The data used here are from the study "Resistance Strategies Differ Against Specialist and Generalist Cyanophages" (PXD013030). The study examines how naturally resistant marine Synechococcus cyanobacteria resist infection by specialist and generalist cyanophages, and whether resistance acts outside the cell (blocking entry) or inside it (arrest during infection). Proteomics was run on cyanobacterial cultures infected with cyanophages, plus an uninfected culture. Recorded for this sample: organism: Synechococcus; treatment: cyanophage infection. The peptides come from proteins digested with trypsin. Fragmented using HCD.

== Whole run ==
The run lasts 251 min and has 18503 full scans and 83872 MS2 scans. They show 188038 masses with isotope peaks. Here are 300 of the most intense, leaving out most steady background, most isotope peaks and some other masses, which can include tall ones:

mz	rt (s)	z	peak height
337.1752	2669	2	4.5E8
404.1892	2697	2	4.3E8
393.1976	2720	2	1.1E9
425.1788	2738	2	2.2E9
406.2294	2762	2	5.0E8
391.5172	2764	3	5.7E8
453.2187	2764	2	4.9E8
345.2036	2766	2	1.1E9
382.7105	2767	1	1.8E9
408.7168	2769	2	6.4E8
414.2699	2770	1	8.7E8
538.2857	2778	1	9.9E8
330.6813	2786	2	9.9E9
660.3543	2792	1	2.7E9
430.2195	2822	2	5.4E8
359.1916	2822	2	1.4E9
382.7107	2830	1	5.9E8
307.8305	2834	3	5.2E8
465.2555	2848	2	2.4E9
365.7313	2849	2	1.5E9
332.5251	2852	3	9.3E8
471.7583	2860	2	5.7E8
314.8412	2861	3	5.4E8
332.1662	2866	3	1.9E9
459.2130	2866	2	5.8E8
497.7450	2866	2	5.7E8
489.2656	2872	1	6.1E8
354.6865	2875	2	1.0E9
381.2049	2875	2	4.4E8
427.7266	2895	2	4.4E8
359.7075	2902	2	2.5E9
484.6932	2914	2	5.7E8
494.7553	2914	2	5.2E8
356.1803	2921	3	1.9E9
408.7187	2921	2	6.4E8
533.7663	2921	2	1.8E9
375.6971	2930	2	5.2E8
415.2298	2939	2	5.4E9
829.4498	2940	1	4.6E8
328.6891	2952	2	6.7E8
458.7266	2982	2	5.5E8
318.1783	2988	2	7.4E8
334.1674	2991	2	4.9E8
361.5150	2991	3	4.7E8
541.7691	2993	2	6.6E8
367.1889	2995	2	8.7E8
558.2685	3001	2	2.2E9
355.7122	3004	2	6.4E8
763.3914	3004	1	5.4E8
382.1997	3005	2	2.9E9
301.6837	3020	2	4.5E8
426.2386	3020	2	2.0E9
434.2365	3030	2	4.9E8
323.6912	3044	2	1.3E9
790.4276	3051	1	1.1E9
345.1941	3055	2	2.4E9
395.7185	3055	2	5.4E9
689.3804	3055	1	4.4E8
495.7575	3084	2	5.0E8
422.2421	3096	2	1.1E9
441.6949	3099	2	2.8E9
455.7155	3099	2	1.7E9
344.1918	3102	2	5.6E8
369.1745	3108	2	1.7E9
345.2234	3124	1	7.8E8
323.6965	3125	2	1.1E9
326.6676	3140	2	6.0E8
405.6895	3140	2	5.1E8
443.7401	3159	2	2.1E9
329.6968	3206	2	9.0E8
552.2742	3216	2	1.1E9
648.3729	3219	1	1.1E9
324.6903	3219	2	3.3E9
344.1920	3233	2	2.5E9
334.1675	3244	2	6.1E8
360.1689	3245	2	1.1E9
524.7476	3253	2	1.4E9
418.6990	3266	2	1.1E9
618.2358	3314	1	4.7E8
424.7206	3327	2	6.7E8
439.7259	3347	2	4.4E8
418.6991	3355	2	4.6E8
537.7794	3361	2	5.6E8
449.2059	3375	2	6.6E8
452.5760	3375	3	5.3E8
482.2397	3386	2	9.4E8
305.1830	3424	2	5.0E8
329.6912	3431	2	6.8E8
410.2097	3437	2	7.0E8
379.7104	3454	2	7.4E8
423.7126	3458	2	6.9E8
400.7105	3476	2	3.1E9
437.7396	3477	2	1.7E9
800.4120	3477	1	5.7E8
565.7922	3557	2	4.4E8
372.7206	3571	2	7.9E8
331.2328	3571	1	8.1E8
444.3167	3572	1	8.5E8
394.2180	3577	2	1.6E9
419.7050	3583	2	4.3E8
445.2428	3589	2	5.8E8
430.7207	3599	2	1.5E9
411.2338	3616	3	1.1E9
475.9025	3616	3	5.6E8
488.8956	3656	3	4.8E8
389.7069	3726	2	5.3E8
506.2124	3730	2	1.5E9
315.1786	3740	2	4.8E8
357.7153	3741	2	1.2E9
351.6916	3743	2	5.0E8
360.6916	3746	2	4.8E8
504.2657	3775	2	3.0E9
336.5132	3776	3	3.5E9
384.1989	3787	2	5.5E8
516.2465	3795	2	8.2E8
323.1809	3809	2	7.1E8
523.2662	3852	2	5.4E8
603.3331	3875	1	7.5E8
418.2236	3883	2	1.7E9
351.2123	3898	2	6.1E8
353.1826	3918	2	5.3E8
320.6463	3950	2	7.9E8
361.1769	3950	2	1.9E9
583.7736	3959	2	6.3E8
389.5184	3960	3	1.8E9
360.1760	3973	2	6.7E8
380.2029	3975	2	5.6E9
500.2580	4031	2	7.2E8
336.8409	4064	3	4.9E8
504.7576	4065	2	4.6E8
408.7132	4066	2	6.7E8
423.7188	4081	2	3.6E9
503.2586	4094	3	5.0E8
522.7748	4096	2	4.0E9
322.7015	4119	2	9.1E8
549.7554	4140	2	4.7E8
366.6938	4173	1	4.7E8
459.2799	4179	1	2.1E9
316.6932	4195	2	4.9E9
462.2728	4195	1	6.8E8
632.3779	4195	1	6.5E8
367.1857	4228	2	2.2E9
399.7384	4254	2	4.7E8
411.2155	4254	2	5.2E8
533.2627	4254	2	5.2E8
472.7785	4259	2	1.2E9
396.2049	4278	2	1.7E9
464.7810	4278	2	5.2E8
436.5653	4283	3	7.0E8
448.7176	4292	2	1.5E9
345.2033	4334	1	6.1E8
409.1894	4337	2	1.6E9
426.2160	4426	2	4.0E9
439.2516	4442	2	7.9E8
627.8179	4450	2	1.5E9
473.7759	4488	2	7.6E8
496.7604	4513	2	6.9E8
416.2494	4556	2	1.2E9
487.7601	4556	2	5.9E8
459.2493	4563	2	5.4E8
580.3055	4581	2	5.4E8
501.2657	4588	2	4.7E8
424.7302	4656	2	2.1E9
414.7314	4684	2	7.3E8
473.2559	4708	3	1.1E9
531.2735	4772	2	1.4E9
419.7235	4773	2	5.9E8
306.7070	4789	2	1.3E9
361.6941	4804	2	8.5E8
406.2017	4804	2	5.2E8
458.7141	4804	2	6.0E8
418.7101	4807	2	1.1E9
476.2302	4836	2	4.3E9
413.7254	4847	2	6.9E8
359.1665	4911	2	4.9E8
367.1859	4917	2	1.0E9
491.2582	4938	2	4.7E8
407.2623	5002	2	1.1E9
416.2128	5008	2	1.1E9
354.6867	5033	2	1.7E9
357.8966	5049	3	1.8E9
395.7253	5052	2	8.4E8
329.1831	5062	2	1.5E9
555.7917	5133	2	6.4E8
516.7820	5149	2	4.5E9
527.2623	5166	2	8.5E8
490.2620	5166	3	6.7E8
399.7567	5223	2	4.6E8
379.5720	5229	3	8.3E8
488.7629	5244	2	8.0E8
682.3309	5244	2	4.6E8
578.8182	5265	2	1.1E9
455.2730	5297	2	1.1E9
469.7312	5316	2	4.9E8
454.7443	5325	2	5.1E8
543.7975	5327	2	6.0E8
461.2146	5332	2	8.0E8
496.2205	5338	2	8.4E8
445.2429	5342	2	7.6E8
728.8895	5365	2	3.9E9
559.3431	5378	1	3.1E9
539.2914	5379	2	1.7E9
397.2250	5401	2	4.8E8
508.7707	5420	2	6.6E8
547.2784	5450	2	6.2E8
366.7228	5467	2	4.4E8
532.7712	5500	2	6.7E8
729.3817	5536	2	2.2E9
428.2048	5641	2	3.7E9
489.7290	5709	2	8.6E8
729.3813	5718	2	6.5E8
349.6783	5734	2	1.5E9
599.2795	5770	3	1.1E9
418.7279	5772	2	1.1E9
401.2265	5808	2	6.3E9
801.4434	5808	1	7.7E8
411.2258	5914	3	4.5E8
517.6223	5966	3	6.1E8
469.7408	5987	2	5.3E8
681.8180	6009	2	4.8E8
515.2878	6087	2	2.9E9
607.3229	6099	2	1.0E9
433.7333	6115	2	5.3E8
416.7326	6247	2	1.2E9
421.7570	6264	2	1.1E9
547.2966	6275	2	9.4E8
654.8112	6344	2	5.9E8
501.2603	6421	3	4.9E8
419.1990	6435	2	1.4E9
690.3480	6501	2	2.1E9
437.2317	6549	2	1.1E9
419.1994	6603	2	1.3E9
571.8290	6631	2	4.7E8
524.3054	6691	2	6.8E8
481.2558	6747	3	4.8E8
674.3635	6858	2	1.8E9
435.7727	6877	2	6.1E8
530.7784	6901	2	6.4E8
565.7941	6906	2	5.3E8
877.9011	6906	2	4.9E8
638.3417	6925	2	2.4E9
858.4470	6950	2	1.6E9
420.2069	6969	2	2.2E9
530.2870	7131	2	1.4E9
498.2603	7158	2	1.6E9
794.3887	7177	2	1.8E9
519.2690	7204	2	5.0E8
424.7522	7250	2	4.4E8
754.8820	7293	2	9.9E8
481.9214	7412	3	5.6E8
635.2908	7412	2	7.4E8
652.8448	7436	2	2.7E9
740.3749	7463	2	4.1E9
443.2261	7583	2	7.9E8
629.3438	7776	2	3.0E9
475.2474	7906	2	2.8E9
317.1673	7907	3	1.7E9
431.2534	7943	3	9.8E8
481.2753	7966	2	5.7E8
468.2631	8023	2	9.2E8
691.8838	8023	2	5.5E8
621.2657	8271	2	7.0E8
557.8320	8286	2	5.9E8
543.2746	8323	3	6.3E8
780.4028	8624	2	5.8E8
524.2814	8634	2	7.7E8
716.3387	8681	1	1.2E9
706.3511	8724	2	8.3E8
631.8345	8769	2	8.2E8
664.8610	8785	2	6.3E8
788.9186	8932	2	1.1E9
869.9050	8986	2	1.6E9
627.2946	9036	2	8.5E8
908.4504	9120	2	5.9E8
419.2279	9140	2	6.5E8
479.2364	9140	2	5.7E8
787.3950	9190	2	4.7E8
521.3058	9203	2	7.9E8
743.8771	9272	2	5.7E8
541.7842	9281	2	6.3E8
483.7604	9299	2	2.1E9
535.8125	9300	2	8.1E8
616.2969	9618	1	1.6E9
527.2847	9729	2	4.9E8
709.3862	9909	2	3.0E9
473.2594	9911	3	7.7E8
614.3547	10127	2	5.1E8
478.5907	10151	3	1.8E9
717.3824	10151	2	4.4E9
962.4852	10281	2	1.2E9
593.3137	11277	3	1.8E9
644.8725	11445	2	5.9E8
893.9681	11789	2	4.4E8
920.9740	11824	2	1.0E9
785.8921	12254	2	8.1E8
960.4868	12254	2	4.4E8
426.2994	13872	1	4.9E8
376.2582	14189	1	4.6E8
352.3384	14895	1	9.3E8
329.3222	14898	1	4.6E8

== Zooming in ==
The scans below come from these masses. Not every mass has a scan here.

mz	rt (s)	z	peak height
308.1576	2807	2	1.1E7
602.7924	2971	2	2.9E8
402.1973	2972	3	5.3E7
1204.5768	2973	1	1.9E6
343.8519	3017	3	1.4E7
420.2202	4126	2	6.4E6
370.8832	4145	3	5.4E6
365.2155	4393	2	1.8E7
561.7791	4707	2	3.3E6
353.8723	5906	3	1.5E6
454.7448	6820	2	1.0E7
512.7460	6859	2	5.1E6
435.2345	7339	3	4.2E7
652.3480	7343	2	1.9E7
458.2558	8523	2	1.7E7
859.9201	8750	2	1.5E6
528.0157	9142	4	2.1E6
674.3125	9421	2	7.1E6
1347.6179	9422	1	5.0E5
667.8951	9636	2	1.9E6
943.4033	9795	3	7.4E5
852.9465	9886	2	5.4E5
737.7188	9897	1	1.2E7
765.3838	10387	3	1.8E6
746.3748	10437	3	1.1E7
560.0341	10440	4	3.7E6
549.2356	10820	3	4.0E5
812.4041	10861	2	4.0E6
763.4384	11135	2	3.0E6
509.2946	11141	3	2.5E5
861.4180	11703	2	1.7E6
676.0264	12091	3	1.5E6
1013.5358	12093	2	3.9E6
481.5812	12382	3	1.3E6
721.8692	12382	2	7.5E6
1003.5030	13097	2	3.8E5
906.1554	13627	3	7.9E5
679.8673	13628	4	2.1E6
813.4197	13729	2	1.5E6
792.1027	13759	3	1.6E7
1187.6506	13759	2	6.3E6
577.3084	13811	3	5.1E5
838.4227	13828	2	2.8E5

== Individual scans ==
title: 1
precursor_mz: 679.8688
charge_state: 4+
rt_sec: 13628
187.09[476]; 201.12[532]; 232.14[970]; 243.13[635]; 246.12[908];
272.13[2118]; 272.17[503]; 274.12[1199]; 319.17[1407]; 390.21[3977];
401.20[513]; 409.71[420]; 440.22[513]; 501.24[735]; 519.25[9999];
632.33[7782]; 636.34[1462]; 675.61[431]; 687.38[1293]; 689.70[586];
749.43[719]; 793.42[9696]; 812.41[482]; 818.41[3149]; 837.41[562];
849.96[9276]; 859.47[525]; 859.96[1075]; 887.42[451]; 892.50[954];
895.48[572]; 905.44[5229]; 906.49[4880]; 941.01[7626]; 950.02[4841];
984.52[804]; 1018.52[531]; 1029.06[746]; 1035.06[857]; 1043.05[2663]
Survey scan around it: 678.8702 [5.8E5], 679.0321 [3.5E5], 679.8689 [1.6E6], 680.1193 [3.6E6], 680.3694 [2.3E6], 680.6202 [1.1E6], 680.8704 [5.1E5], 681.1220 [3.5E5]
Putative peptide: RDPAPVLPLREEPDLLSWLEASGR
Certainty: high
Labelled peaks: 519.25 (y5); 793.42 (b14++); 849.96 (b15++); 632.33 (y6); 941.01 (b17-H2O++); 905.44 (y8); 906.49 (b16++); 950.02 (b17++); 390.21 (y4); 818.41 (y7); 1043.05 (b18++); 272.13 (b2); 636.34 (b6); 319.17 (y3); 687.38 (b12++); 274.12 (int(SW)); 232.14 (y2); 246.12 (int(SW-CO)); 984.52 (y17++); 501.24 (y5-H2O); 749.43 (b7); 243.13 (int(LE)); 201.12 (int(LS)); 1018.52 (y9); 401.20 (y7-NH3++); 440.22 (b4); 887.42 (y8-H2O); 675.61 (p-NH3++++); 409.71 (y7++)

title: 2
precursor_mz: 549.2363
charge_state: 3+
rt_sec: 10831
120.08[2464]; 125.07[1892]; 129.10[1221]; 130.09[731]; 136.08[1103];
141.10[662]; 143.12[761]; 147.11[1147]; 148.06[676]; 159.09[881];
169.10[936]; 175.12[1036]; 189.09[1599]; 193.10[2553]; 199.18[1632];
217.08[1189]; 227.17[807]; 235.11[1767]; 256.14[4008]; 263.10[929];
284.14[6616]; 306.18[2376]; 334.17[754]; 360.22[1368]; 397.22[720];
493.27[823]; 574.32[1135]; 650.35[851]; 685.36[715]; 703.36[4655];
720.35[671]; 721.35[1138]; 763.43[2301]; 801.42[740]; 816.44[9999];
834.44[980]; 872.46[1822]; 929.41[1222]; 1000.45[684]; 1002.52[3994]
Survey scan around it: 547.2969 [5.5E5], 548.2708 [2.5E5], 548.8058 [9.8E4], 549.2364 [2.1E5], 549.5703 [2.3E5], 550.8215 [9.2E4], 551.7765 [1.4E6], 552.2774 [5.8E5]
Putative peptide: unassigned

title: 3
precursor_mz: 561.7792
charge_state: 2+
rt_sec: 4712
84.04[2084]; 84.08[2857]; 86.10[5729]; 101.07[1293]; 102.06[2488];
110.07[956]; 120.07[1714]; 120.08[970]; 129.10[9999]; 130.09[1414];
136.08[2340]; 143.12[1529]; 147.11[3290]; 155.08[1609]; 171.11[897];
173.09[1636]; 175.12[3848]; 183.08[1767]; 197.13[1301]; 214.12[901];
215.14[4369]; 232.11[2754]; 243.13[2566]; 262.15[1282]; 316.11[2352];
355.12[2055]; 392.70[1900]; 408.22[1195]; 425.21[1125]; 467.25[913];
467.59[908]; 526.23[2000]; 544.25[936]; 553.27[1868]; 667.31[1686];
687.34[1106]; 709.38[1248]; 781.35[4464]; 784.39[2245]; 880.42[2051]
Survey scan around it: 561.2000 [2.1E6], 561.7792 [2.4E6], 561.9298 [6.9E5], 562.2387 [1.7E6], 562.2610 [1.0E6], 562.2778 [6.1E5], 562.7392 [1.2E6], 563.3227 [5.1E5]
Putative peptide: ELVNNQYSR
Certainty: very high
Labelled peaks: 86.10 (imm(L/I)); 781.35 (y6); 215.14 (a2); 175.12 (y1); 243.13 (b2); 102.06 (a1); 136.08 (imm(Y)); 84.04 (imm(E-H2O)); 880.42 (y7); 553.27 (y4); 667.31 (y5); 101.07 (imm(Q)); 262.15 (y2); 425.21 (y3)

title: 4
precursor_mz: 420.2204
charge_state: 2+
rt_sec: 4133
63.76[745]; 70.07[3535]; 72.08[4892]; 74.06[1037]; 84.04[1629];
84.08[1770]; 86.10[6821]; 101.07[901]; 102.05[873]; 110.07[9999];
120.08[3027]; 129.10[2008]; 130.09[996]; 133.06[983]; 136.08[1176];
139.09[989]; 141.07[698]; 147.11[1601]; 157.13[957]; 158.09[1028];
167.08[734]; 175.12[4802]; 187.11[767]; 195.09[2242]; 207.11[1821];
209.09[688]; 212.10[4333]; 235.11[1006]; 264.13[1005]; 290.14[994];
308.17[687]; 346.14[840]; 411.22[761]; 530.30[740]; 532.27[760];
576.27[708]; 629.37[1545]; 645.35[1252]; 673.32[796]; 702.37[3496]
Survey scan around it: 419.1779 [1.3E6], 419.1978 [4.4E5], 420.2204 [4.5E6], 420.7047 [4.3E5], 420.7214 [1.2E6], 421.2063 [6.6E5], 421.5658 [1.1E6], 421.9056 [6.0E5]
Putative peptide: HGLLEDR
Certainty: high
Labelled peaks: 110.07 (imm(H)); 86.10 (imm(L/I)); 175.12 (y1); 702.37 (y6); 195.09 (b2); 84.04 (imm(E-H2O)); 645.35 (y5); 158.09 (y1-NH3); 290.14 (y2); 102.05 (imm(E)); 411.22 (p-H2O++); 532.27 (y4); 308.17 (b3)

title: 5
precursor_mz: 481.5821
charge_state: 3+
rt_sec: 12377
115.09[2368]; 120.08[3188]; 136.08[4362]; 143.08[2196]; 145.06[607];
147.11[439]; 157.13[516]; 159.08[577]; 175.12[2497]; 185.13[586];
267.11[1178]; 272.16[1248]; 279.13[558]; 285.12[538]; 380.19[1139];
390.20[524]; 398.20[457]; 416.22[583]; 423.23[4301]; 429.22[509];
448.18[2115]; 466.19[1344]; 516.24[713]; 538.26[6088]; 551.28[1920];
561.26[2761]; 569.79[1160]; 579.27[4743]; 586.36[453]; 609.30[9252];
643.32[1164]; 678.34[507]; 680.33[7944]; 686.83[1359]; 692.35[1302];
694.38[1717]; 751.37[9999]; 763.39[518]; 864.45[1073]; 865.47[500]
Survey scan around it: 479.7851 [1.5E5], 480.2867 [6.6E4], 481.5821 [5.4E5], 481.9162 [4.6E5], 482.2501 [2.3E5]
Putative peptide: SGYSALIAAADTFR
Certainty: very high
Labelled peaks: 751.37 (y7); 609.30 (y5); 680.33 (y6); 538.26 (y4); 579.27 (b6); 136.08 (imm(Y)); 423.23 (y3); 120.08 (imm(F)); 561.26 (b6-H2O); 175.12 (y1); 115.09 (int(AA-CO)); 143.08 (int(AA)); 448.18 (b5-H2O); 551.28 (a6); 466.19 (b5); 692.35 (b7); 272.16 (int(SAL)); 864.45 (y8); 145.06 (b2); 185.13 (int(AL)); 159.08 (int(SA)); 763.39 (b8); 157.13 (int(AL-CO))

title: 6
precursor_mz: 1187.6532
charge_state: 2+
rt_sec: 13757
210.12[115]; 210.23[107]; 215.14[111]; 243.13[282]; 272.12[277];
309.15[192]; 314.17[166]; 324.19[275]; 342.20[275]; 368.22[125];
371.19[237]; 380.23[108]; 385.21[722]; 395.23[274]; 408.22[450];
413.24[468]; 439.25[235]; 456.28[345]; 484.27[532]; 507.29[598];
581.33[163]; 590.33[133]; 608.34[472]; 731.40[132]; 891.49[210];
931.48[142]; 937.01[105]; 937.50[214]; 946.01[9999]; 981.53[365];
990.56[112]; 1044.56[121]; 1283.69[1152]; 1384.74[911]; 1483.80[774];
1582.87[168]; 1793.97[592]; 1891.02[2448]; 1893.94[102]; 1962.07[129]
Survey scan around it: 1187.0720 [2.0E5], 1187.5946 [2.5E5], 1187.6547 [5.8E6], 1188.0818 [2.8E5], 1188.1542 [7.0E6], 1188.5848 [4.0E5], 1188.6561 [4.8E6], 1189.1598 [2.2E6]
Putative peptide: ELVAAPPNVVTPAALAETAAELAR
Certainty: very high
Labelled peaks: 946.01 (y19++); 1891.02 (y19); 1283.69 (y13); 1384.74 (y14); 1483.80 (y15); 385.21 (int(ALAE)); 507.29 (int(PPNVV)); 1793.97 (y18); 484.27 (b5); 608.34 (int(PPNVVT)); 413.24 (b4); 408.22 (int(PPNV)); 981.53 (y20++); 456.28 (a5); 243.13 (b2); 272.12 (int(AAE)); 342.20 (b3); 324.19 (b3-H2O); 395.23 (b4-H2O); 937.50 (y19-NH3++); 891.49 (b9); 309.15 (int(PPN)); 1582.87 (y16); 314.17 (int(LAE)); 581.33 (b6); 931.48 (y9); 731.40 (y7); 1962.07 (y20); 1044.56 (y10); 990.56 (b10); 215.14 (a2); 937.01 (y19-H2O++)

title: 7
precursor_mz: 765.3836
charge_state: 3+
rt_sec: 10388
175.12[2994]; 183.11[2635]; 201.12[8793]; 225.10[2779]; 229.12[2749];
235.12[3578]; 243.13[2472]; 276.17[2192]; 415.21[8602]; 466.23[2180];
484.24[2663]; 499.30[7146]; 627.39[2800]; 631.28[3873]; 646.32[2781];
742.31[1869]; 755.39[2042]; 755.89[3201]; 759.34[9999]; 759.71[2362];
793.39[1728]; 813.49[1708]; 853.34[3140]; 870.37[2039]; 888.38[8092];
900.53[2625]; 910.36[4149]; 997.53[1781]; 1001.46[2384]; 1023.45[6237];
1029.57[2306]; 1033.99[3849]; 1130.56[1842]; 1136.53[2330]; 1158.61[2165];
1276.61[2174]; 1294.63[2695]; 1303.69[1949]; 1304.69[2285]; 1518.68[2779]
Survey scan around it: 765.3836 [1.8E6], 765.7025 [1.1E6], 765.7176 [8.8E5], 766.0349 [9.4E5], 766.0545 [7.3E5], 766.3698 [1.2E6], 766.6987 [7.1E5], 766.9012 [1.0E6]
Putative peptide: [+57.0215]-RFDDFDGLLEESSVKPVQR
Certainty: very low
Competing matches: RFDDFD[+57.0215]GLLEESSVKPVQR (very low); RFDD[+57.0215]FDGLLEESSVKPVQR (very low); RFD[+57.0215]DFDGLLEESSVKPVQR (very low)
Labelled peaks, taking the likeliest candidate: 499.30 (y4); 1023.45 (b8); 910.36 (b7); 853.34 (b6); 175.12 (y1); 627.39 (y5); 900.53 (y8); 759.71 (p-NH3+++); 1136.53 (b9); 1029.57 (y9); 1158.61 (y10); 813.49 (y7)

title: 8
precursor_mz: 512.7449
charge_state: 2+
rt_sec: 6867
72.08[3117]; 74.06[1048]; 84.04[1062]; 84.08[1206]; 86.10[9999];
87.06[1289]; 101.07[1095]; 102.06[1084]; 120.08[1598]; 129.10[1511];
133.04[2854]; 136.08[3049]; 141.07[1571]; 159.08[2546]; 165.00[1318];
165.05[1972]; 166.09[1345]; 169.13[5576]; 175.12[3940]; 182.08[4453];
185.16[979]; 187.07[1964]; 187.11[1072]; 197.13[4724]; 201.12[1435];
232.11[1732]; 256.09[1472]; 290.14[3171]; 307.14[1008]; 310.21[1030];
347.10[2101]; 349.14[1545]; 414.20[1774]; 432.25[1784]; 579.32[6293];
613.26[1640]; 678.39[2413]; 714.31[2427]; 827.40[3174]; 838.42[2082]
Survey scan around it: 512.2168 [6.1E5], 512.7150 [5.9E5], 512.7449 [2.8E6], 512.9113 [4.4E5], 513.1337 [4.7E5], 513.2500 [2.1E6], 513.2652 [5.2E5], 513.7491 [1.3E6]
Putative peptide: GEC[+57.0215]VFASVR
Certainty: very high
Labelled peaks: 579.32 (y5); 175.12 (y1); 72.08 (imm(V)); 133.04 (imm(C(cam))); 159.08 (a2); 678.39 (y6); 347.10 (b3); 838.42 (y7); 187.07 (b2); 432.25 (y4); 120.08 (imm(F)); 102.06 (imm(E)); 84.04 (imm(E-H2O))

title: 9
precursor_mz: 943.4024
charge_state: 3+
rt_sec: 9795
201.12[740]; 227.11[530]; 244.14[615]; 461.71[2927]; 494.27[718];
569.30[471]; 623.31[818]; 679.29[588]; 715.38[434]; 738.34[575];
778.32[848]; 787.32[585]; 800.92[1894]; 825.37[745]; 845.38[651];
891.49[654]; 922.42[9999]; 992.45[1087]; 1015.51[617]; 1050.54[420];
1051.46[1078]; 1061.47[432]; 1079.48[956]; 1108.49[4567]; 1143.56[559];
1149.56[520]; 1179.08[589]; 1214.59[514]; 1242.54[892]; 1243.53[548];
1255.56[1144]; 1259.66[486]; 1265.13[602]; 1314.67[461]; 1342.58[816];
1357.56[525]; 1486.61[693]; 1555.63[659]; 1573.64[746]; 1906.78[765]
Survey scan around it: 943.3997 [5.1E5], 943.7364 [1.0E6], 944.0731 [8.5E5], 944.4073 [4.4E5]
Putative peptide: SRPIDM[+15.9949]EFSYDESFGEPSDEGYVR
Certainty: very high
Labelled peaks: 922.42 (y8); 1108.49 (y10); 461.71 (y8++); 1255.56 (y11); 992.45 (b8); 1051.46 (y9); 1079.48 (b9); 1242.54 (b10); 778.32 (b13-H2O++); 623.31 (y5); 1342.58 (y12); 1906.78 (b16); 1573.64 (b13); 825.37 (y7); 494.27 (y4); 1486.61 (b12); 1555.63 (b13-H2O); 845.38 (b7); 244.14 (b2); 679.29 (b11++); 787.32 (b13++); 738.34 (y6); 227.11 (b2-NH3); 1357.56 (b11); 569.30 (b5); 1061.47 (b9-H2O)

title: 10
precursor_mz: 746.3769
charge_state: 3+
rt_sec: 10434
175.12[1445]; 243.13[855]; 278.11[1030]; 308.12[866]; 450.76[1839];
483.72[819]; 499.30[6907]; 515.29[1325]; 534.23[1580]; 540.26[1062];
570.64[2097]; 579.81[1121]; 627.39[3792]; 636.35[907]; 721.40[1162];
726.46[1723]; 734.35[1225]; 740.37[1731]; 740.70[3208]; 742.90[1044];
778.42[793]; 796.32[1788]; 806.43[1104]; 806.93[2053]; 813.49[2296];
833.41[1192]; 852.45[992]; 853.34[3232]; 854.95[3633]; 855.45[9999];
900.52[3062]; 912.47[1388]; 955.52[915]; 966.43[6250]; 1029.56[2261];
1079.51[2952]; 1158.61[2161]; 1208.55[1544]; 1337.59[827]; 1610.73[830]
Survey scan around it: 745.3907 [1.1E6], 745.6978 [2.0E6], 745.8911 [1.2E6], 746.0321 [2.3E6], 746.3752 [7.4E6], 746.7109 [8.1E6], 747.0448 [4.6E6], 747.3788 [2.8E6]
Putative peptide: RFDDFDGLLEESSVKPVQR
Certainty: very high
Labelled peaks: 499.30 (y4); 966.43 (b8); 627.39 (y5); 853.34 (b7); 740.70 (p-NH3+++); 900.52 (y8); 1079.51 (b9); 813.49 (y7); 1029.56 (y9); 1158.61 (y10); 450.76 (y8++); 796.32 (b6); 740.37 (p-H2O+++); 726.46 (y6); 534.23 (b4); 1208.55 (b10); 175.12 (y1); 515.29 (y9++); 721.40 (y13++); 579.81 (y10++); 540.26 (b9++); 852.45 (y15++); 636.35 (y11++); 243.13 (int(LE)); 1610.73 (b14); 1337.59 (b11); 483.72 (b8++)

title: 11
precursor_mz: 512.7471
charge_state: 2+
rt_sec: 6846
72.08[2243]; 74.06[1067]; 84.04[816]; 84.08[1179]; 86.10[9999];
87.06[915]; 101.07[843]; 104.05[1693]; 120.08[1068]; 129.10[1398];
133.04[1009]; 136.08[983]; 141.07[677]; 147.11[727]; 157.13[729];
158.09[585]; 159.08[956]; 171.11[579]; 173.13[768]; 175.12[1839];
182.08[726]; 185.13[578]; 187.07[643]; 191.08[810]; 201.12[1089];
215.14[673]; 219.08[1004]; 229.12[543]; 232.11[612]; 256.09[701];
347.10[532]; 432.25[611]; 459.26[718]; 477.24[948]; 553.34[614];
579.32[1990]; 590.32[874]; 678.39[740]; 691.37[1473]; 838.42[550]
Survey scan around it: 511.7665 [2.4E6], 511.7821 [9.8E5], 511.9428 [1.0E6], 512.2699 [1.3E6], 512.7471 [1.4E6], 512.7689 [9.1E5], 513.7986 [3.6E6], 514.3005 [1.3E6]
The same precursor as scan 8 and at about the same time. Recurring here: scan 8's b2, b3, y1, y4, y5, y6 and y7.
Putative peptide: GEC[+57.0215]VFASVR
Certainty: very high
Labelled peaks: 72.08 (imm(V)); 579.32 (y5); 175.12 (y1); 120.08 (imm(F)); 133.04 (imm(C(cam))); 159.08 (a2); 84.04 (imm(E-H2O)); 678.39 (y6); 187.07 (b2); 432.25 (y4); 158.09 (y1-NH3); 838.42 (y7); 347.10 (b3)

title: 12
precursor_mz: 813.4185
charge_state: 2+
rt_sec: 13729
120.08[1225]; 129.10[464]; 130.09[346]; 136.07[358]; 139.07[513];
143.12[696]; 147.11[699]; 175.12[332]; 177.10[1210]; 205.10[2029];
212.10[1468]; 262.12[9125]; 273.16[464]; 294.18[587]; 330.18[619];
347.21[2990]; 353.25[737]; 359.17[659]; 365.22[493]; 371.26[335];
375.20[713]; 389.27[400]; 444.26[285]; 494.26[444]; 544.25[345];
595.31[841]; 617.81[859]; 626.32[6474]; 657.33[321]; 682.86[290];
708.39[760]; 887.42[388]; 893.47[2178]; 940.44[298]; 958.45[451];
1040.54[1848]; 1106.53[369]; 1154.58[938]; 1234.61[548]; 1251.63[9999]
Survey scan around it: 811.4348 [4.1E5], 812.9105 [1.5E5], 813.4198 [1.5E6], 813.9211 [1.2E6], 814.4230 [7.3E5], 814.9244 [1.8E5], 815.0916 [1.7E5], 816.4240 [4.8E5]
Putative peptide: GFGLPNFGQLTEAFK
Certainty: very high
Labelled peaks: 1251.63 (y11); 262.12 (b3); 626.32 (y11++); 347.21 (y3-H2O); 893.47 (y8); 205.10 (b2); 1040.54 (y9); 212.10 (int(PN)); 120.08 (imm(F)); 177.10 (a2); 1154.58 (y10); 617.81 (y11-NH3++); 595.31 (y5); 708.39 (y6); 375.20 (b4); 147.11 (y1); 359.17 (int(PNF)); 294.18 (y2); 1234.61 (y11-NH3); 365.22 (y3); 129.10 (y1-H2O); 494.26 (y4); 130.09 (y1-NH3); 544.25 (int(PNFGQ)); 657.33 (int(PNFGQL)); 682.86 (y12++)

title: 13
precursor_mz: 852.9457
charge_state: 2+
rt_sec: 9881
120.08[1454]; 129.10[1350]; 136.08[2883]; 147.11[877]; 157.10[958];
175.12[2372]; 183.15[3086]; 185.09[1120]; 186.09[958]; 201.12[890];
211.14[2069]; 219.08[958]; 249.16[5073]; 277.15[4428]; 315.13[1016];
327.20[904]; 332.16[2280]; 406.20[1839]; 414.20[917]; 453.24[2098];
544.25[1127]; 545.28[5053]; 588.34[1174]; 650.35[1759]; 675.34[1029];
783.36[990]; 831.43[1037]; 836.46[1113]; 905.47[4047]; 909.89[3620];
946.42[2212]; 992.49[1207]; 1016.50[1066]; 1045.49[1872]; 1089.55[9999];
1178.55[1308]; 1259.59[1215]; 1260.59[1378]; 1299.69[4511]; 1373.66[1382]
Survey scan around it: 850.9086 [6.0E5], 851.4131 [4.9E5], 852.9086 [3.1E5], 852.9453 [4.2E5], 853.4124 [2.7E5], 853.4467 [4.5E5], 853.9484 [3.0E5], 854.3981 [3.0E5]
Putative peptide: YLEPLPSPGYGAELAK
Certainty: high
Labelled peaks: 1089.55 (y11); 249.16 (a2); 545.28 (y11++); 1299.69 (y13); 277.15 (b2); 905.47 (y9); 183.15 (int(PL-CO)); 136.08 (imm(Y)); 453.24 (y9++); 211.14 (int(PL)); 406.20 (b3); 650.35 (y13++); 129.10 (y1-H2O); 992.49 (y10); 588.34 (y6); 185.09 (int(PS)); 157.10 (int(PS-CO)); 201.12 (y2-NH3); 147.11 (y1)

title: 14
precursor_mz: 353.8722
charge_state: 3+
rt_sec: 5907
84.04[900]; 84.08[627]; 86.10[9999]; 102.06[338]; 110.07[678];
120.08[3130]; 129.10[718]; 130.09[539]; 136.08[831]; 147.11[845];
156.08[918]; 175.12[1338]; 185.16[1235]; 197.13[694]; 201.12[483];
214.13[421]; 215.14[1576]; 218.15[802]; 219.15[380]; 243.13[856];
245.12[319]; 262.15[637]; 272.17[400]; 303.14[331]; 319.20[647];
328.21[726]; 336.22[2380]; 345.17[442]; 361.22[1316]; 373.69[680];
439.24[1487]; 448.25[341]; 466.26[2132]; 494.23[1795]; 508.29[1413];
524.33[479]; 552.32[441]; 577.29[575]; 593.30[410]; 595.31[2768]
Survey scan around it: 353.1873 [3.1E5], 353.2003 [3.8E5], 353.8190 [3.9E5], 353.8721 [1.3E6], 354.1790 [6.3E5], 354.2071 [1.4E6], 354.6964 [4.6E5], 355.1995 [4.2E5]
Putative peptide: RGPQLFVSR
Certainty: very high
Labelled peaks: 86.10 (imm(L/I)); 120.08 (imm(F)); 439.24 (b4); 508.29 (y4); 175.12 (y1); 361.22 (y3); 84.04 (imm(Q-NH3)); 262.15 (y2); 524.33 (a5); 552.32 (b5); 214.13 (b2); 245.12 (y2-NH3)

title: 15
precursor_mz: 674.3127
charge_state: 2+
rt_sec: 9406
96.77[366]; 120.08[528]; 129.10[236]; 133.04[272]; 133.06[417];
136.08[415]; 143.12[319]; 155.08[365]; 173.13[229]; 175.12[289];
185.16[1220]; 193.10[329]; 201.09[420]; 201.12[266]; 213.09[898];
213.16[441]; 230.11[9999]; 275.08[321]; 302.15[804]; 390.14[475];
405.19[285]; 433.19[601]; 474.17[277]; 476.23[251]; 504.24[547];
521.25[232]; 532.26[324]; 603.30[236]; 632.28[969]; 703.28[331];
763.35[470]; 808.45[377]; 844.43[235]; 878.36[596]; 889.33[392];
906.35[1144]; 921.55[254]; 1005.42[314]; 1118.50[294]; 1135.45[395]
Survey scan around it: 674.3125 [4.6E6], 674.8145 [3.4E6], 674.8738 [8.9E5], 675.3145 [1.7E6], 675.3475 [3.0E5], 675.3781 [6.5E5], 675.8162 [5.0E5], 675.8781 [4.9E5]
Putative peptide: VIPGFMAQGGC[+57.0215]PN
Certainty: very high
Labelled peaks: 230.11 (y2); 185.16 (a2); 632.28 (int(PGFMAQ)); 213.09 (y2-NH3); 302.15 (int(PGF)); 433.19 (int(PGFM)); 120.08 (imm(F)); 390.14 (y3); 213.16 (b2); 133.06 (y1); 1135.45 (y11); 155.08 (int(PG)); 703.28 (y7); 275.08 (int(GGC[+57.0215])); 1118.50 (b11); 133.04 (imm(C(cam))); 844.43 (b8)

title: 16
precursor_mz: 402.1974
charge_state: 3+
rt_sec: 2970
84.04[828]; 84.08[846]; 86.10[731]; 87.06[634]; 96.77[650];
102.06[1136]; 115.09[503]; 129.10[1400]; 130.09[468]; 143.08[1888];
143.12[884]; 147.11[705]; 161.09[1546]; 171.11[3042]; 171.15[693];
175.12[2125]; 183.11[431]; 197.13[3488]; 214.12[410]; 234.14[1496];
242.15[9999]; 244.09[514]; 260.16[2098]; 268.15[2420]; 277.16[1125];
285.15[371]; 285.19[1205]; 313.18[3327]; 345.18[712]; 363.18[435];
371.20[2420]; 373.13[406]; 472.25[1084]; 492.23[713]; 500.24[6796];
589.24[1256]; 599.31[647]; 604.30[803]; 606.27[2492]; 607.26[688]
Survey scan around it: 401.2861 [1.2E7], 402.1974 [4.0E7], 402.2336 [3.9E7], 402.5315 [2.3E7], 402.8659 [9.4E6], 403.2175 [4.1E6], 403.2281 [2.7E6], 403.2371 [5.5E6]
Putative peptide: RVDEVNEESK
Certainty: very high
Labelled peaks: 500.24 (b4); 606.27 (y5); 371.20 (b3); 234.14 (y2); 129.10 (y1-H2O); 589.24 (y5-NH3); 102.06 (imm(E)); 472.25 (a4); 84.08 (imm(K-NH3)); 84.04 (imm(E-H2O)); 492.23 (y4); 345.18 (y3-H2O); 147.11 (y1); 599.31 (b5); 87.06 (imm(N)); 130.09 (y1-NH3); 363.18 (y3); 373.13 (int(NEE))

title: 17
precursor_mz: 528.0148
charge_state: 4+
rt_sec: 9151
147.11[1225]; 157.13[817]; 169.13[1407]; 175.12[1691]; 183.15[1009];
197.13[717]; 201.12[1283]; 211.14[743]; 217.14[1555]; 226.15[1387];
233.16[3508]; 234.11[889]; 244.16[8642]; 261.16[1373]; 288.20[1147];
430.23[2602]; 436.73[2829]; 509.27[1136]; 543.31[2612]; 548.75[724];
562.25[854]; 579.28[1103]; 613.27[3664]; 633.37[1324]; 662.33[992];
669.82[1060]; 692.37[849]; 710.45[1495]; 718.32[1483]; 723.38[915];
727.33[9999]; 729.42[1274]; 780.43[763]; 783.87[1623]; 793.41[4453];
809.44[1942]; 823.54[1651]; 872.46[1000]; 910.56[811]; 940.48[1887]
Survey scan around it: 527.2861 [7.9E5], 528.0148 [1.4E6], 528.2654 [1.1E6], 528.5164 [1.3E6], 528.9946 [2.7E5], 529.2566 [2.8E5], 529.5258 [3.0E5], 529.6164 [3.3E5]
Putative peptide: GTTAHEDRDLELDLLADPK
Certainty: high
Labelled peaks: 727.33 (b13++); 244.16 (y2); 613.27 (b11++); 543.31 (y5); 430.23 (y4); 783.87 (b14++); 718.32 (b13-H2O++); 226.15 (y2-H2O); 147.11 (y1); 669.82 (b12++); 548.75 (b10++)
Looks chimeric with: IFTILM[+15.9949]GDK, charge 2, m/z 527.28; its peaks: 261.16 (b2); 579.28 (y5); 692.37 (y6); 793.41 (y7); 940.48 (y8)

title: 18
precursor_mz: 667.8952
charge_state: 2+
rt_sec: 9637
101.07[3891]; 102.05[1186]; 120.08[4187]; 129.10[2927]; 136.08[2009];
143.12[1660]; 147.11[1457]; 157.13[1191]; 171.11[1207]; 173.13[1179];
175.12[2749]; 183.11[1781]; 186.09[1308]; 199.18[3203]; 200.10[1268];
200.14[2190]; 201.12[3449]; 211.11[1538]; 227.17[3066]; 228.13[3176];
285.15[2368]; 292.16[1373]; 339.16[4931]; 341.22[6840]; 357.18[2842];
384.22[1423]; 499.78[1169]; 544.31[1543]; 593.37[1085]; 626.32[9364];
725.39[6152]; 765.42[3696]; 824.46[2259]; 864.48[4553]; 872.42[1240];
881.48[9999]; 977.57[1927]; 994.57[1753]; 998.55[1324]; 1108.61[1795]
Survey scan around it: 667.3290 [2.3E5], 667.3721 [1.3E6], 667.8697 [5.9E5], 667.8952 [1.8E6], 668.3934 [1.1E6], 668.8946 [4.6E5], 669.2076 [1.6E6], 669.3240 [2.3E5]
Putative peptide: LLNLGVVPEQPR
Certainty: very high
Labelled peaks: 881.48 (y8); 626.32 (y5); 341.22 (b3); 725.39 (y6); 101.07 (imm(Q)); 199.18 (a2); 228.13 (int(LN)); 227.17 (b2); 175.12 (y1); 285.15 (int(NLG)); 824.46 (y7); 200.14 (int(LN-CO)); 1108.61 (y10); 994.57 (y9); 143.12 (int(LG-CO)); 384.22 (int(NLGV)); 171.11 (int(LG)); 102.05 (imm(E)); 593.37 (b6-NH3)
Looks chimeric with: EVQIVTTAMTLK, charge 2, m/z 667.37; its peaks: 147.11 (y1); 357.18 (b3); 765.42 (y7); 864.48 (y8); 977.57 (y9)

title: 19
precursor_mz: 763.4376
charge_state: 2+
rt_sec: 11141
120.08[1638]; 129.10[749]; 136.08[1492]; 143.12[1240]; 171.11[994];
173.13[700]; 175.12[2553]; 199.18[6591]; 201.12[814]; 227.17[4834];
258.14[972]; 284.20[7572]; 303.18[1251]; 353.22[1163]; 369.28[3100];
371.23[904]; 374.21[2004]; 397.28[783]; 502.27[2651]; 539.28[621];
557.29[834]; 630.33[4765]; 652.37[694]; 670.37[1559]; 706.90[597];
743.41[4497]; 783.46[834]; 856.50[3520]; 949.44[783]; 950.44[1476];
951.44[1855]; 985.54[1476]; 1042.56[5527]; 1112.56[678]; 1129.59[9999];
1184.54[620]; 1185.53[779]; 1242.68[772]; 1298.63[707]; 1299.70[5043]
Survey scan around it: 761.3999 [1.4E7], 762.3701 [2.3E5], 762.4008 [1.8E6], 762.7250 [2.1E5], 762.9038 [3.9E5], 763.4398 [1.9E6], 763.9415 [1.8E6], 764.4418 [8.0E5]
Putative peptide: LLGLSGELLQQAQR
Certainty: very high
Labelled peaks: 1129.59 (y10); 284.20 (b3); 199.18 (a2); 1042.56 (y9); 1299.70 (y12); 227.17 (b2); 630.33 (y5); 743.41 (y6); 856.50 (y7); 369.28 (a4); 502.27 (y4); 175.12 (y1); 374.21 (y3); 670.37 (b7); 985.54 (y8); 303.18 (y2); 143.12 (int(LG-CO)); 171.11 (int(LG)); 258.14 (int(GLS)); 371.23 (int(LGLS)); 783.46 (b8); 201.12 (int(LS)); 397.28 (b4); 1242.68 (y11); 173.13 (int(LS-CO)); 652.37 (b7-H2O); 1112.56 (y10-NH3); 706.90 (y13++)

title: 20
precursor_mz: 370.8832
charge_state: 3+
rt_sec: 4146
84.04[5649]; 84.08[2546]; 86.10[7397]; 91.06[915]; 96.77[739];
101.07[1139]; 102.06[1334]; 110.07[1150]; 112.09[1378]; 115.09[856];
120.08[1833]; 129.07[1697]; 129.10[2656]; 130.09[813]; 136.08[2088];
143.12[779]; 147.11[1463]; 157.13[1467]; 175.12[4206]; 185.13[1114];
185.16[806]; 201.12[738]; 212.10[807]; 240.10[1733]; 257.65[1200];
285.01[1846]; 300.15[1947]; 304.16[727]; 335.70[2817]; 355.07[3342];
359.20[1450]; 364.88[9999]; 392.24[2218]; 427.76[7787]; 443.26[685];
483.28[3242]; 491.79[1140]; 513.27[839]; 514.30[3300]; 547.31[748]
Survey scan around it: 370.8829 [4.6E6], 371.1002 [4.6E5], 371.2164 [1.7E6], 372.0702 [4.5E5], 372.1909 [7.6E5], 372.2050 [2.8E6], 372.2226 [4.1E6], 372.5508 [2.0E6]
Putative peptide: QQALRPIER
Certainty: very high
Labelled peaks: 364.88 (p-H2O+++); 427.76 (y7++); 86.10 (imm(L/I)); 84.04 (imm(E-H2O)); 175.12 (y1); 514.30 (y4); 483.28 (y8-NH3++); 335.70 (y5++); 392.24 (y6++); 240.10 (b2-NH3); 157.13 (int(AL-CO)); 112.09 (imm(R-NH3)); 102.06 (imm(E)); 257.65 (y4++); 491.79 (y8++); 101.07 (a1); 185.13 (int(AL)); 304.16 (y2)

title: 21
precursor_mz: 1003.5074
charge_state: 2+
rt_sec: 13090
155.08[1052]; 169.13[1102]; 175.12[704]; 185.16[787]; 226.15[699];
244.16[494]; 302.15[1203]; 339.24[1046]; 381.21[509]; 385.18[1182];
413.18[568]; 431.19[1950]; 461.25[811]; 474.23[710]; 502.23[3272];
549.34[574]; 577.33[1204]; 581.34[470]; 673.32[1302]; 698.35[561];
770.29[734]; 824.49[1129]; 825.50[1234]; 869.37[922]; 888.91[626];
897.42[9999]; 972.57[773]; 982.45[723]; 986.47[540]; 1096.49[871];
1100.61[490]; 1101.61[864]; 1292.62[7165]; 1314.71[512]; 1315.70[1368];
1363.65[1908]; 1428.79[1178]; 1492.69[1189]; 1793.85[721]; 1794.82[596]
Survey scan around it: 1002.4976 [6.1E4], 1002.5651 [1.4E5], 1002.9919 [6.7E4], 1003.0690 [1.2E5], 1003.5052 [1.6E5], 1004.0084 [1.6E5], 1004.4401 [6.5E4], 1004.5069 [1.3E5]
Putative peptide: not identified

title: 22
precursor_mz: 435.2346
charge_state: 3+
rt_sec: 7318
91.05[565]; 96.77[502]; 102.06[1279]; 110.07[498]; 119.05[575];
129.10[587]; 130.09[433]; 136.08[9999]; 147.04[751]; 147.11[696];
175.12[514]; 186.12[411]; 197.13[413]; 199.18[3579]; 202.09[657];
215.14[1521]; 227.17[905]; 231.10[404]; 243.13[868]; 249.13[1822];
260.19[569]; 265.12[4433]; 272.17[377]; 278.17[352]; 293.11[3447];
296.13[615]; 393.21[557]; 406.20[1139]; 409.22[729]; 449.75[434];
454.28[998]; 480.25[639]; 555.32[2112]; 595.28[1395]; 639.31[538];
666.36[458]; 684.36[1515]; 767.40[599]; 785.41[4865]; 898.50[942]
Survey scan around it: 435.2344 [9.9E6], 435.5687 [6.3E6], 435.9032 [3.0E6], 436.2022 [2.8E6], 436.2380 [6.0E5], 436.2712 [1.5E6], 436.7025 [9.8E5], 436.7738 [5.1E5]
Putative peptide: YELITETGHLK
Certainty: very high
Labelled peaks: 136.08 (imm(Y)); 785.41 (y7); 265.12 (a2); 199.18 (int(LI-CO)); 293.11 (b2); 555.32 (y5); 215.14 (int(IT)); 684.36 (y6); 102.06 (imm(E)); 406.20 (b3); 454.28 (y4); 898.50 (y8); 227.17 (int(LI)); 243.13 (int(EL)); 409.22 (int(TGHL)); 147.11 (y1); 296.13 (int(TGH)); 767.40 (y7-H2O); 129.10 (y1-H2O); 260.19 (y2); 393.21 (y7++); 110.07 (imm(H)); 666.36 (y6-H2O); 449.75 (y8++); 130.09 (y1-NH3); 197.13 (int(IT-H2O)); 231.10 (int(TE)); 278.17 (y5++)

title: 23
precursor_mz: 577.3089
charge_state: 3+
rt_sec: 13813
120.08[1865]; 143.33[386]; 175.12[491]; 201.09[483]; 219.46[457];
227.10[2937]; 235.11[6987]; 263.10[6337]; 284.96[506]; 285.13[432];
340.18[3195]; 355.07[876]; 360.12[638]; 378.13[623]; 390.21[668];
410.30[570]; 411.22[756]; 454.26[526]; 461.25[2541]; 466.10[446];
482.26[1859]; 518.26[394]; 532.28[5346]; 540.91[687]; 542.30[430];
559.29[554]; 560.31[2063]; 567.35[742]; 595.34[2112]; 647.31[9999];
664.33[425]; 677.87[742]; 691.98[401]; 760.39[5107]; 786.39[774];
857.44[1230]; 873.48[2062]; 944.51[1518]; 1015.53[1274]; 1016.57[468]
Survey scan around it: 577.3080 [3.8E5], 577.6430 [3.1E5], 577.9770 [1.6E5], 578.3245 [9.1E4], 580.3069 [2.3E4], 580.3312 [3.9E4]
Putative peptide: not identified

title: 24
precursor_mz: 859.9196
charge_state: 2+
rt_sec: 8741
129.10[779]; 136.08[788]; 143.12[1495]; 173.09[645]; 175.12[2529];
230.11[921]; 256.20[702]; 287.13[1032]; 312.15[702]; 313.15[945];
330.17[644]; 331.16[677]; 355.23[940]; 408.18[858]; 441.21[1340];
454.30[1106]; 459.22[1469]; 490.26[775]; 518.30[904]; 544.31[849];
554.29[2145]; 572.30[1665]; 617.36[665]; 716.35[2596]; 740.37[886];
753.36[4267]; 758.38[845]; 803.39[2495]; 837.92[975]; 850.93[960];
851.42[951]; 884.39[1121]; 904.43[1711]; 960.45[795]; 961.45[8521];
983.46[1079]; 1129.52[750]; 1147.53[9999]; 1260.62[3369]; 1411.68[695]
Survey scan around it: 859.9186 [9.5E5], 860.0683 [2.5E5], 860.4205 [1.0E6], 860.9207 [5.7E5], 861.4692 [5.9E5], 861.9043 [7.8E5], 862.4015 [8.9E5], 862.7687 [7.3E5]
Putative peptide: ATGTQIWGTSPESIDR
Certainty: very high
Labelled peaks: 1147.53 (y10); 961.45 (y9); 1260.62 (y11); 716.35 (y6); 175.12 (y1); 803.39 (y7); 554.29 (b6-H2O); 904.43 (y8); 572.30 (b6); 459.22 (b5); 441.21 (b5-H2O); 287.13 (int(GTQ)); 313.15 (b4-H2O); 230.11 (b3); 740.37 (b7-H2O); 544.31 (a6); 758.38 (b7); 490.26 (y4); 1129.52 (y10-H2O); 312.15 (int(ESI-H2O)); 1411.68 (b14-H2O); 331.16 (b4); 173.09 (b2); 330.17 (int(ESI))

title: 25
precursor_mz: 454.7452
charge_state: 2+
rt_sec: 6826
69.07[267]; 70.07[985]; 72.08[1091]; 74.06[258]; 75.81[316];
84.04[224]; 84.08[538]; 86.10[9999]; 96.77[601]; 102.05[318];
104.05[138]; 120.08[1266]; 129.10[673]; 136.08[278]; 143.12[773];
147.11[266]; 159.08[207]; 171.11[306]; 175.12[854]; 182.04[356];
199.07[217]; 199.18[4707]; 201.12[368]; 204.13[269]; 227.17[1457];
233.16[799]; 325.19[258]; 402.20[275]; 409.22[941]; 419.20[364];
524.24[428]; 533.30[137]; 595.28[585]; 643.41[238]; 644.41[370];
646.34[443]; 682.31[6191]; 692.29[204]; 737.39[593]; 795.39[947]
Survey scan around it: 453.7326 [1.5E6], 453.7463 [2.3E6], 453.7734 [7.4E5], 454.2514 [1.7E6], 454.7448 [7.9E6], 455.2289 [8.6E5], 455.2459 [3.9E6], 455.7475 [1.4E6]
Putative peptide: ILSADFSR
Certainty: very high
Labelled peaks: 86.10 (imm(L/I)); 682.31 (y6); 199.18 (a2); 227.17 (b2); 120.08 (imm(F)); 795.39 (y7); 409.22 (y3); 175.12 (y1); 595.28 (y5); 524.24 (y4); 201.12 (int(LS)); 159.08 (int(SA))

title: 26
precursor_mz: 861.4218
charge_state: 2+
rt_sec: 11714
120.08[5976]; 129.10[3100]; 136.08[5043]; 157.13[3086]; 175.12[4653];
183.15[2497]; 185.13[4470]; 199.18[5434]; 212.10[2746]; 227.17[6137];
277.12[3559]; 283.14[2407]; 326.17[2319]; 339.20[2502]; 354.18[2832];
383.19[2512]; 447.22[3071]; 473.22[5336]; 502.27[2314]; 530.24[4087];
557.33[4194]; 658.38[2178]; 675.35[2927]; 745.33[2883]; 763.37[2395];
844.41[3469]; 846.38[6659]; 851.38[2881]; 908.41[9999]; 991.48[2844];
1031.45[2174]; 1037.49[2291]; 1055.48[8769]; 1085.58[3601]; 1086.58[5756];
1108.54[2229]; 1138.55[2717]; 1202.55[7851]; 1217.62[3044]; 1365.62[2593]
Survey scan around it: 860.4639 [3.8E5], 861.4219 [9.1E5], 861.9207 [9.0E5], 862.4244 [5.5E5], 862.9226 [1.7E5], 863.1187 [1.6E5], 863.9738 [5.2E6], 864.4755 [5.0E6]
Putative peptide: NPAALM[+15.9949]AASWFVAGDGK
Certainty: high
Labelled peaks: 120.08 (imm(F)); 129.10 (y1-H2O); 447.22 (y5); 675.35 (y7-H2O); 354.18 (b4); 212.10 (b2); 283.14 (b3); 1108.54 (y11)

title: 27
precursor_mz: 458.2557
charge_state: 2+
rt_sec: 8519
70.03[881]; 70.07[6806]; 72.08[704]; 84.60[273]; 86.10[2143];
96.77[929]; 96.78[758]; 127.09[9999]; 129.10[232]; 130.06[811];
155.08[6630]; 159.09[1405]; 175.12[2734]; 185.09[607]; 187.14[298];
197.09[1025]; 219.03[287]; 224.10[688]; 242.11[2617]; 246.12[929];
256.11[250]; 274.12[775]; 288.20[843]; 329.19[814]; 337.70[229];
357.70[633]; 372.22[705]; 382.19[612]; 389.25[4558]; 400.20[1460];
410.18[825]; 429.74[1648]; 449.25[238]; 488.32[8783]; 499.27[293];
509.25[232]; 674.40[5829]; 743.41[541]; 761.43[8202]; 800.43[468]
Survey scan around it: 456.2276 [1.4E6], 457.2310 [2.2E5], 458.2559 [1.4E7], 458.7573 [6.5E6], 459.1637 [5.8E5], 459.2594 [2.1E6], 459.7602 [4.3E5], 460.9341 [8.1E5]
Putative peptide: GPSWVTLR
Certainty: very high
Labelled peaks: 127.09 (a2); 488.32 (y4); 761.43 (y6); 70.07 (imm(P)); 155.08 (b2); 674.40 (y5); 389.25 (y3); 175.12 (y1); 242.11 (b3); 86.10 (imm(L/I)); 429.74 (y7++); 159.09 (imm(W)); 246.12 (int(SW-CO)); 288.20 (y2); 410.18 (b4-H2O); 329.19 (y5-NH3++); 274.12 (int(SW)); 72.08 (imm(V)); 224.10 (b3-H2O); 185.09 (int(PS)); 743.41 (y6-H2O); 256.11 (int(SW-H2O)); 449.25 (p-H2O++); 509.25 (b5-H2O); 337.70 (y5++)

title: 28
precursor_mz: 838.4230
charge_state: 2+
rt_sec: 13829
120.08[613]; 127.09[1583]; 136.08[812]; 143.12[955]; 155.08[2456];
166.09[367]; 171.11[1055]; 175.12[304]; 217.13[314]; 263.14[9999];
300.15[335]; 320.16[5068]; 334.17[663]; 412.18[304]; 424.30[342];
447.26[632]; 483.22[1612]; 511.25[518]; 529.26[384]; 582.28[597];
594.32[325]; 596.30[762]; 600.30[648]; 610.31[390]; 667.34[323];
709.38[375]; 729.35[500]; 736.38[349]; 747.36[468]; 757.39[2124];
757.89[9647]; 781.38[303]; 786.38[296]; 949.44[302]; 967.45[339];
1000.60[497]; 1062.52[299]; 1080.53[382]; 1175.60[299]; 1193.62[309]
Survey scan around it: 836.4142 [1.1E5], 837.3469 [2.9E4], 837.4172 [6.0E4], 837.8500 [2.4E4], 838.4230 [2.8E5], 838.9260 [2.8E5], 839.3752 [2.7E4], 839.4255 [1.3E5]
Putative peptide: GLETGAAFGYLLYGPF
Certainty: very high
Labelled peaks: 263.14 (y2); 320.16 (y3); 155.08 (int(GP)); 483.22 (y4); 127.09 (int(GP-CO)); 171.11 (b2); 143.12 (a2); 136.08 (imm(Y)); 596.30 (y5); 334.17 (int(GYL)); 600.30 (b7); 447.26 (int(GYLL)); 120.08 (imm(F)); 582.28 (b7-H2O); 511.25 (b6-H2O); 729.35 (b8-H2O); 747.36 (b8); 529.26 (b6); 1080.53 (b11); 709.38 (y6); 166.09 (y1); 967.45 (b10); 300.15 (b3); 1193.62 (b12); 949.44 (b10-H2O); 1062.52 (b11-H2O); 1175.60 (b12-H2O); 786.38 (b9-H2O)

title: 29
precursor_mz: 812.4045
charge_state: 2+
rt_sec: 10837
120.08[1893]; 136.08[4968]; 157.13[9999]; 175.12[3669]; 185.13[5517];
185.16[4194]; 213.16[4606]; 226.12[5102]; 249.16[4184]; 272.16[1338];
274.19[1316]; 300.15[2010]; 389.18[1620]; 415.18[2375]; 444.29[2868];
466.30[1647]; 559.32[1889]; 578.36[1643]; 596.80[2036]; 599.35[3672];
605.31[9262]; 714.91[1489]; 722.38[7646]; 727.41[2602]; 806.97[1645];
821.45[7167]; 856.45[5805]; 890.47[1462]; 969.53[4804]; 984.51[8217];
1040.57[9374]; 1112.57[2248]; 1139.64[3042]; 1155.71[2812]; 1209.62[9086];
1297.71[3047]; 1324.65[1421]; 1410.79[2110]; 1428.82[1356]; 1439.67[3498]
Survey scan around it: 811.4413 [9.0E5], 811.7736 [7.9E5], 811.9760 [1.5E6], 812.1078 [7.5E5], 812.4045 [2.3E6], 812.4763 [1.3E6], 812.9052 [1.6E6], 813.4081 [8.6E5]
Putative peptide: AIDDPQYVYDAVVR
Certainty: very high
Labelled peaks: 157.13 (a2); 605.31 (y10++); 1209.62 (y10); 984.51 (y8); 722.38 (y6); 821.45 (y7); 185.13 (b2); 226.12 (int(PQ)); 136.08 (imm(Y)); 175.12 (y1); 1439.67 (y12); 444.29 (y4); 415.18 (b4); 1112.57 (y9); 596.80 (y10-NH3++); 300.15 (b3); 559.32 (y5); 389.18 (int(PQY)); 1324.65 (y11); 272.16 (a3); 274.19 (y2)
Looks chimeric with: VILGTVAIEQPDLVR, charge 2, m/z 811.98; its peaks: 213.16 (b2); 599.35 (y5); 727.41 (y6); 856.45 (y7); 969.53 (y8); 1040.57 (y9); 1139.64 (y10); 1297.71 (y12); 1410.79 (y13)

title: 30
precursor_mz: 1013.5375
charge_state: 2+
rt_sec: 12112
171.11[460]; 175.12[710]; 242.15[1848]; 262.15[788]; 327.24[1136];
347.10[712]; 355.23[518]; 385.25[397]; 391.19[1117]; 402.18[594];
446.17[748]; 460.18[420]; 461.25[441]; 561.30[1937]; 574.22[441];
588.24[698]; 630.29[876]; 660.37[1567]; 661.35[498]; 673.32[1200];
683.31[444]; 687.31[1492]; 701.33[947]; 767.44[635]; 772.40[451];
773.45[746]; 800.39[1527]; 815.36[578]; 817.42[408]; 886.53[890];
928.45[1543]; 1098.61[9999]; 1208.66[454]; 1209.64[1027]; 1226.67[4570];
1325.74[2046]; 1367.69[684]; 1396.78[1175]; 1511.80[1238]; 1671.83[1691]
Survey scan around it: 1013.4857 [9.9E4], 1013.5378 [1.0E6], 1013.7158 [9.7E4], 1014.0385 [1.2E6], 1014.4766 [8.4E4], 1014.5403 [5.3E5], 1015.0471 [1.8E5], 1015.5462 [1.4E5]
Putative peptide: LGAIC[+57.0215]DAVQPDLIVGIESR
Certainty: very high
Labelled peaks: 1098.61 (y10); 1226.67 (y11); 1325.74 (y12); 561.30 (y5); 242.15 (b3); 1671.83 (y15); 660.37 (y6); 928.45 (b9); 800.39 (b8); 1511.80 (y14); 1396.78 (y13); 327.24 (a4); 391.19 (y3); 1209.64 (y11-NH3); 701.33 (b7); 886.53 (y8); 630.29 (b6); 262.15 (y2); 446.17 (int(C[+57.0215]DAV)); 773.45 (y7); 347.10 (int(C[+57.0215]DA)); 175.12 (y1); 402.18 (int(GAIC[+57.0215])); 355.23 (b4); 171.11 (b2); 1208.66 (y11-H2O); 772.40 (a8); 683.31 (b7-H2O); 460.18 (int(AIC[+57.0215]D))

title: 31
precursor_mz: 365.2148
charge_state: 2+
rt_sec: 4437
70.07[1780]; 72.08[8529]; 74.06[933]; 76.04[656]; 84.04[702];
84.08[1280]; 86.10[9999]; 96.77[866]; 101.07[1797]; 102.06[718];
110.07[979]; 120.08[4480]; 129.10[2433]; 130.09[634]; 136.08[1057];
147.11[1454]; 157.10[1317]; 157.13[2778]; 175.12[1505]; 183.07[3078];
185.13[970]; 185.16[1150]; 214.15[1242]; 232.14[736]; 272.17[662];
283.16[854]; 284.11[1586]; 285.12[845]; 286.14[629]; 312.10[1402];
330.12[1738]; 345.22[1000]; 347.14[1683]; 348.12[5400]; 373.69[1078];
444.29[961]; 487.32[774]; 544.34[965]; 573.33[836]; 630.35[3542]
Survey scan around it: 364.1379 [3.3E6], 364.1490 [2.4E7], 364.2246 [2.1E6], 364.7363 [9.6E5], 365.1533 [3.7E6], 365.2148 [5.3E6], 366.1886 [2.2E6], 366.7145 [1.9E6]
Putative peptide: VGEVLGR
Certainty: very high
Labelled peaks: 86.10 (imm(L/I)); 72.08 (imm(V)); 630.35 (y6); 129.10 (a2); 175.12 (y1); 157.10 (b2); 345.22 (y3); 444.29 (y4); 573.33 (y5); 232.14 (y2); 102.06 (imm(E)); 84.04 (imm(E-H2O)); 286.14 (b3)

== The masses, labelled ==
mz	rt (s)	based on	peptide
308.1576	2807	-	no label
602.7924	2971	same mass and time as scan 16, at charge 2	RVDEVNEESK
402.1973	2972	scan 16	RVDEVNEESK
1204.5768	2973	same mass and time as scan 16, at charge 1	RVDEVNEESK
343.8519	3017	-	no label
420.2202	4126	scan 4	HGLLEDR
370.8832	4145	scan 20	QQALRPIER
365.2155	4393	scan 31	VGEVLGR
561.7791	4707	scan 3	ELVNNQYSR
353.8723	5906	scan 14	RGPQLFVSR
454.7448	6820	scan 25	ILSADFSR
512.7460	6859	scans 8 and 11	GEC[+57.0215]VFASVR
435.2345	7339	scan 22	YELITETGHLK
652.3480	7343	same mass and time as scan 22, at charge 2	YELITETGHLK
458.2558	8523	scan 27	GPSWVTLR
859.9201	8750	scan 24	ATGTQIWGTSPESIDR
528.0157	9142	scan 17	GTTAHEDRDLELDLLADPK
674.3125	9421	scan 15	VIPGFMAQGGC[+57.0215]PN
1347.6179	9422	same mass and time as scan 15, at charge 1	VIPGFMAQGGC[+57.0215]PN
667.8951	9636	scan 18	LLNLGVVPEQPR
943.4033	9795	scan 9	SRPIDM[+15.9949]EFSYDESFGEPSDEGYVR
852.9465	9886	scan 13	YLEPLPSPGYGAELAK
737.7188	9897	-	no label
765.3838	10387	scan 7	[+57.0215]-RFDDFDGLLEESSVKPVQR (only a guess)
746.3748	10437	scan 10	RFDDFDGLLEESSVKPVQR
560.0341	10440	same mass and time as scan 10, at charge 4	RFDDFDGLLEESSVKPVQR
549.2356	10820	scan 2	no label
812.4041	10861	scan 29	AIDDPQYVYDAVVR
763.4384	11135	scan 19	LLGLSGELLQQAQR
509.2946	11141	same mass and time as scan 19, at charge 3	LLGLSGELLQQAQR
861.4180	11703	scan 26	NPAALM[+15.9949]AASWFVAGDGK
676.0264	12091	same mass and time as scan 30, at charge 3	LGAIC[+57.0215]DAVQPDLIVGIESR
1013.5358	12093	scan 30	LGAIC[+57.0215]DAVQPDLIVGIESR
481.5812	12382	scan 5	SGYSALIAAADTFR
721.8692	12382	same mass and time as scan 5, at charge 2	SGYSALIAAADTFR
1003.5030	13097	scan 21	no label
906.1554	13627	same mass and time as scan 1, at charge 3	RDPAPVLPLREEPDLLSWLEASGR
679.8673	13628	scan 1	RDPAPVLPLREEPDLLSWLEASGR
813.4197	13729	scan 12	GFGLPNFGQLTEAFK
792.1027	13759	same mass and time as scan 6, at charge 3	ELVAAPPNVVTPAALAETAAELAR
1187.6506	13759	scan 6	ELVAAPPNVVTPAALAETAAELAR
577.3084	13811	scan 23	no label
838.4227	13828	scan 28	GLETGAAFGYLLYGPF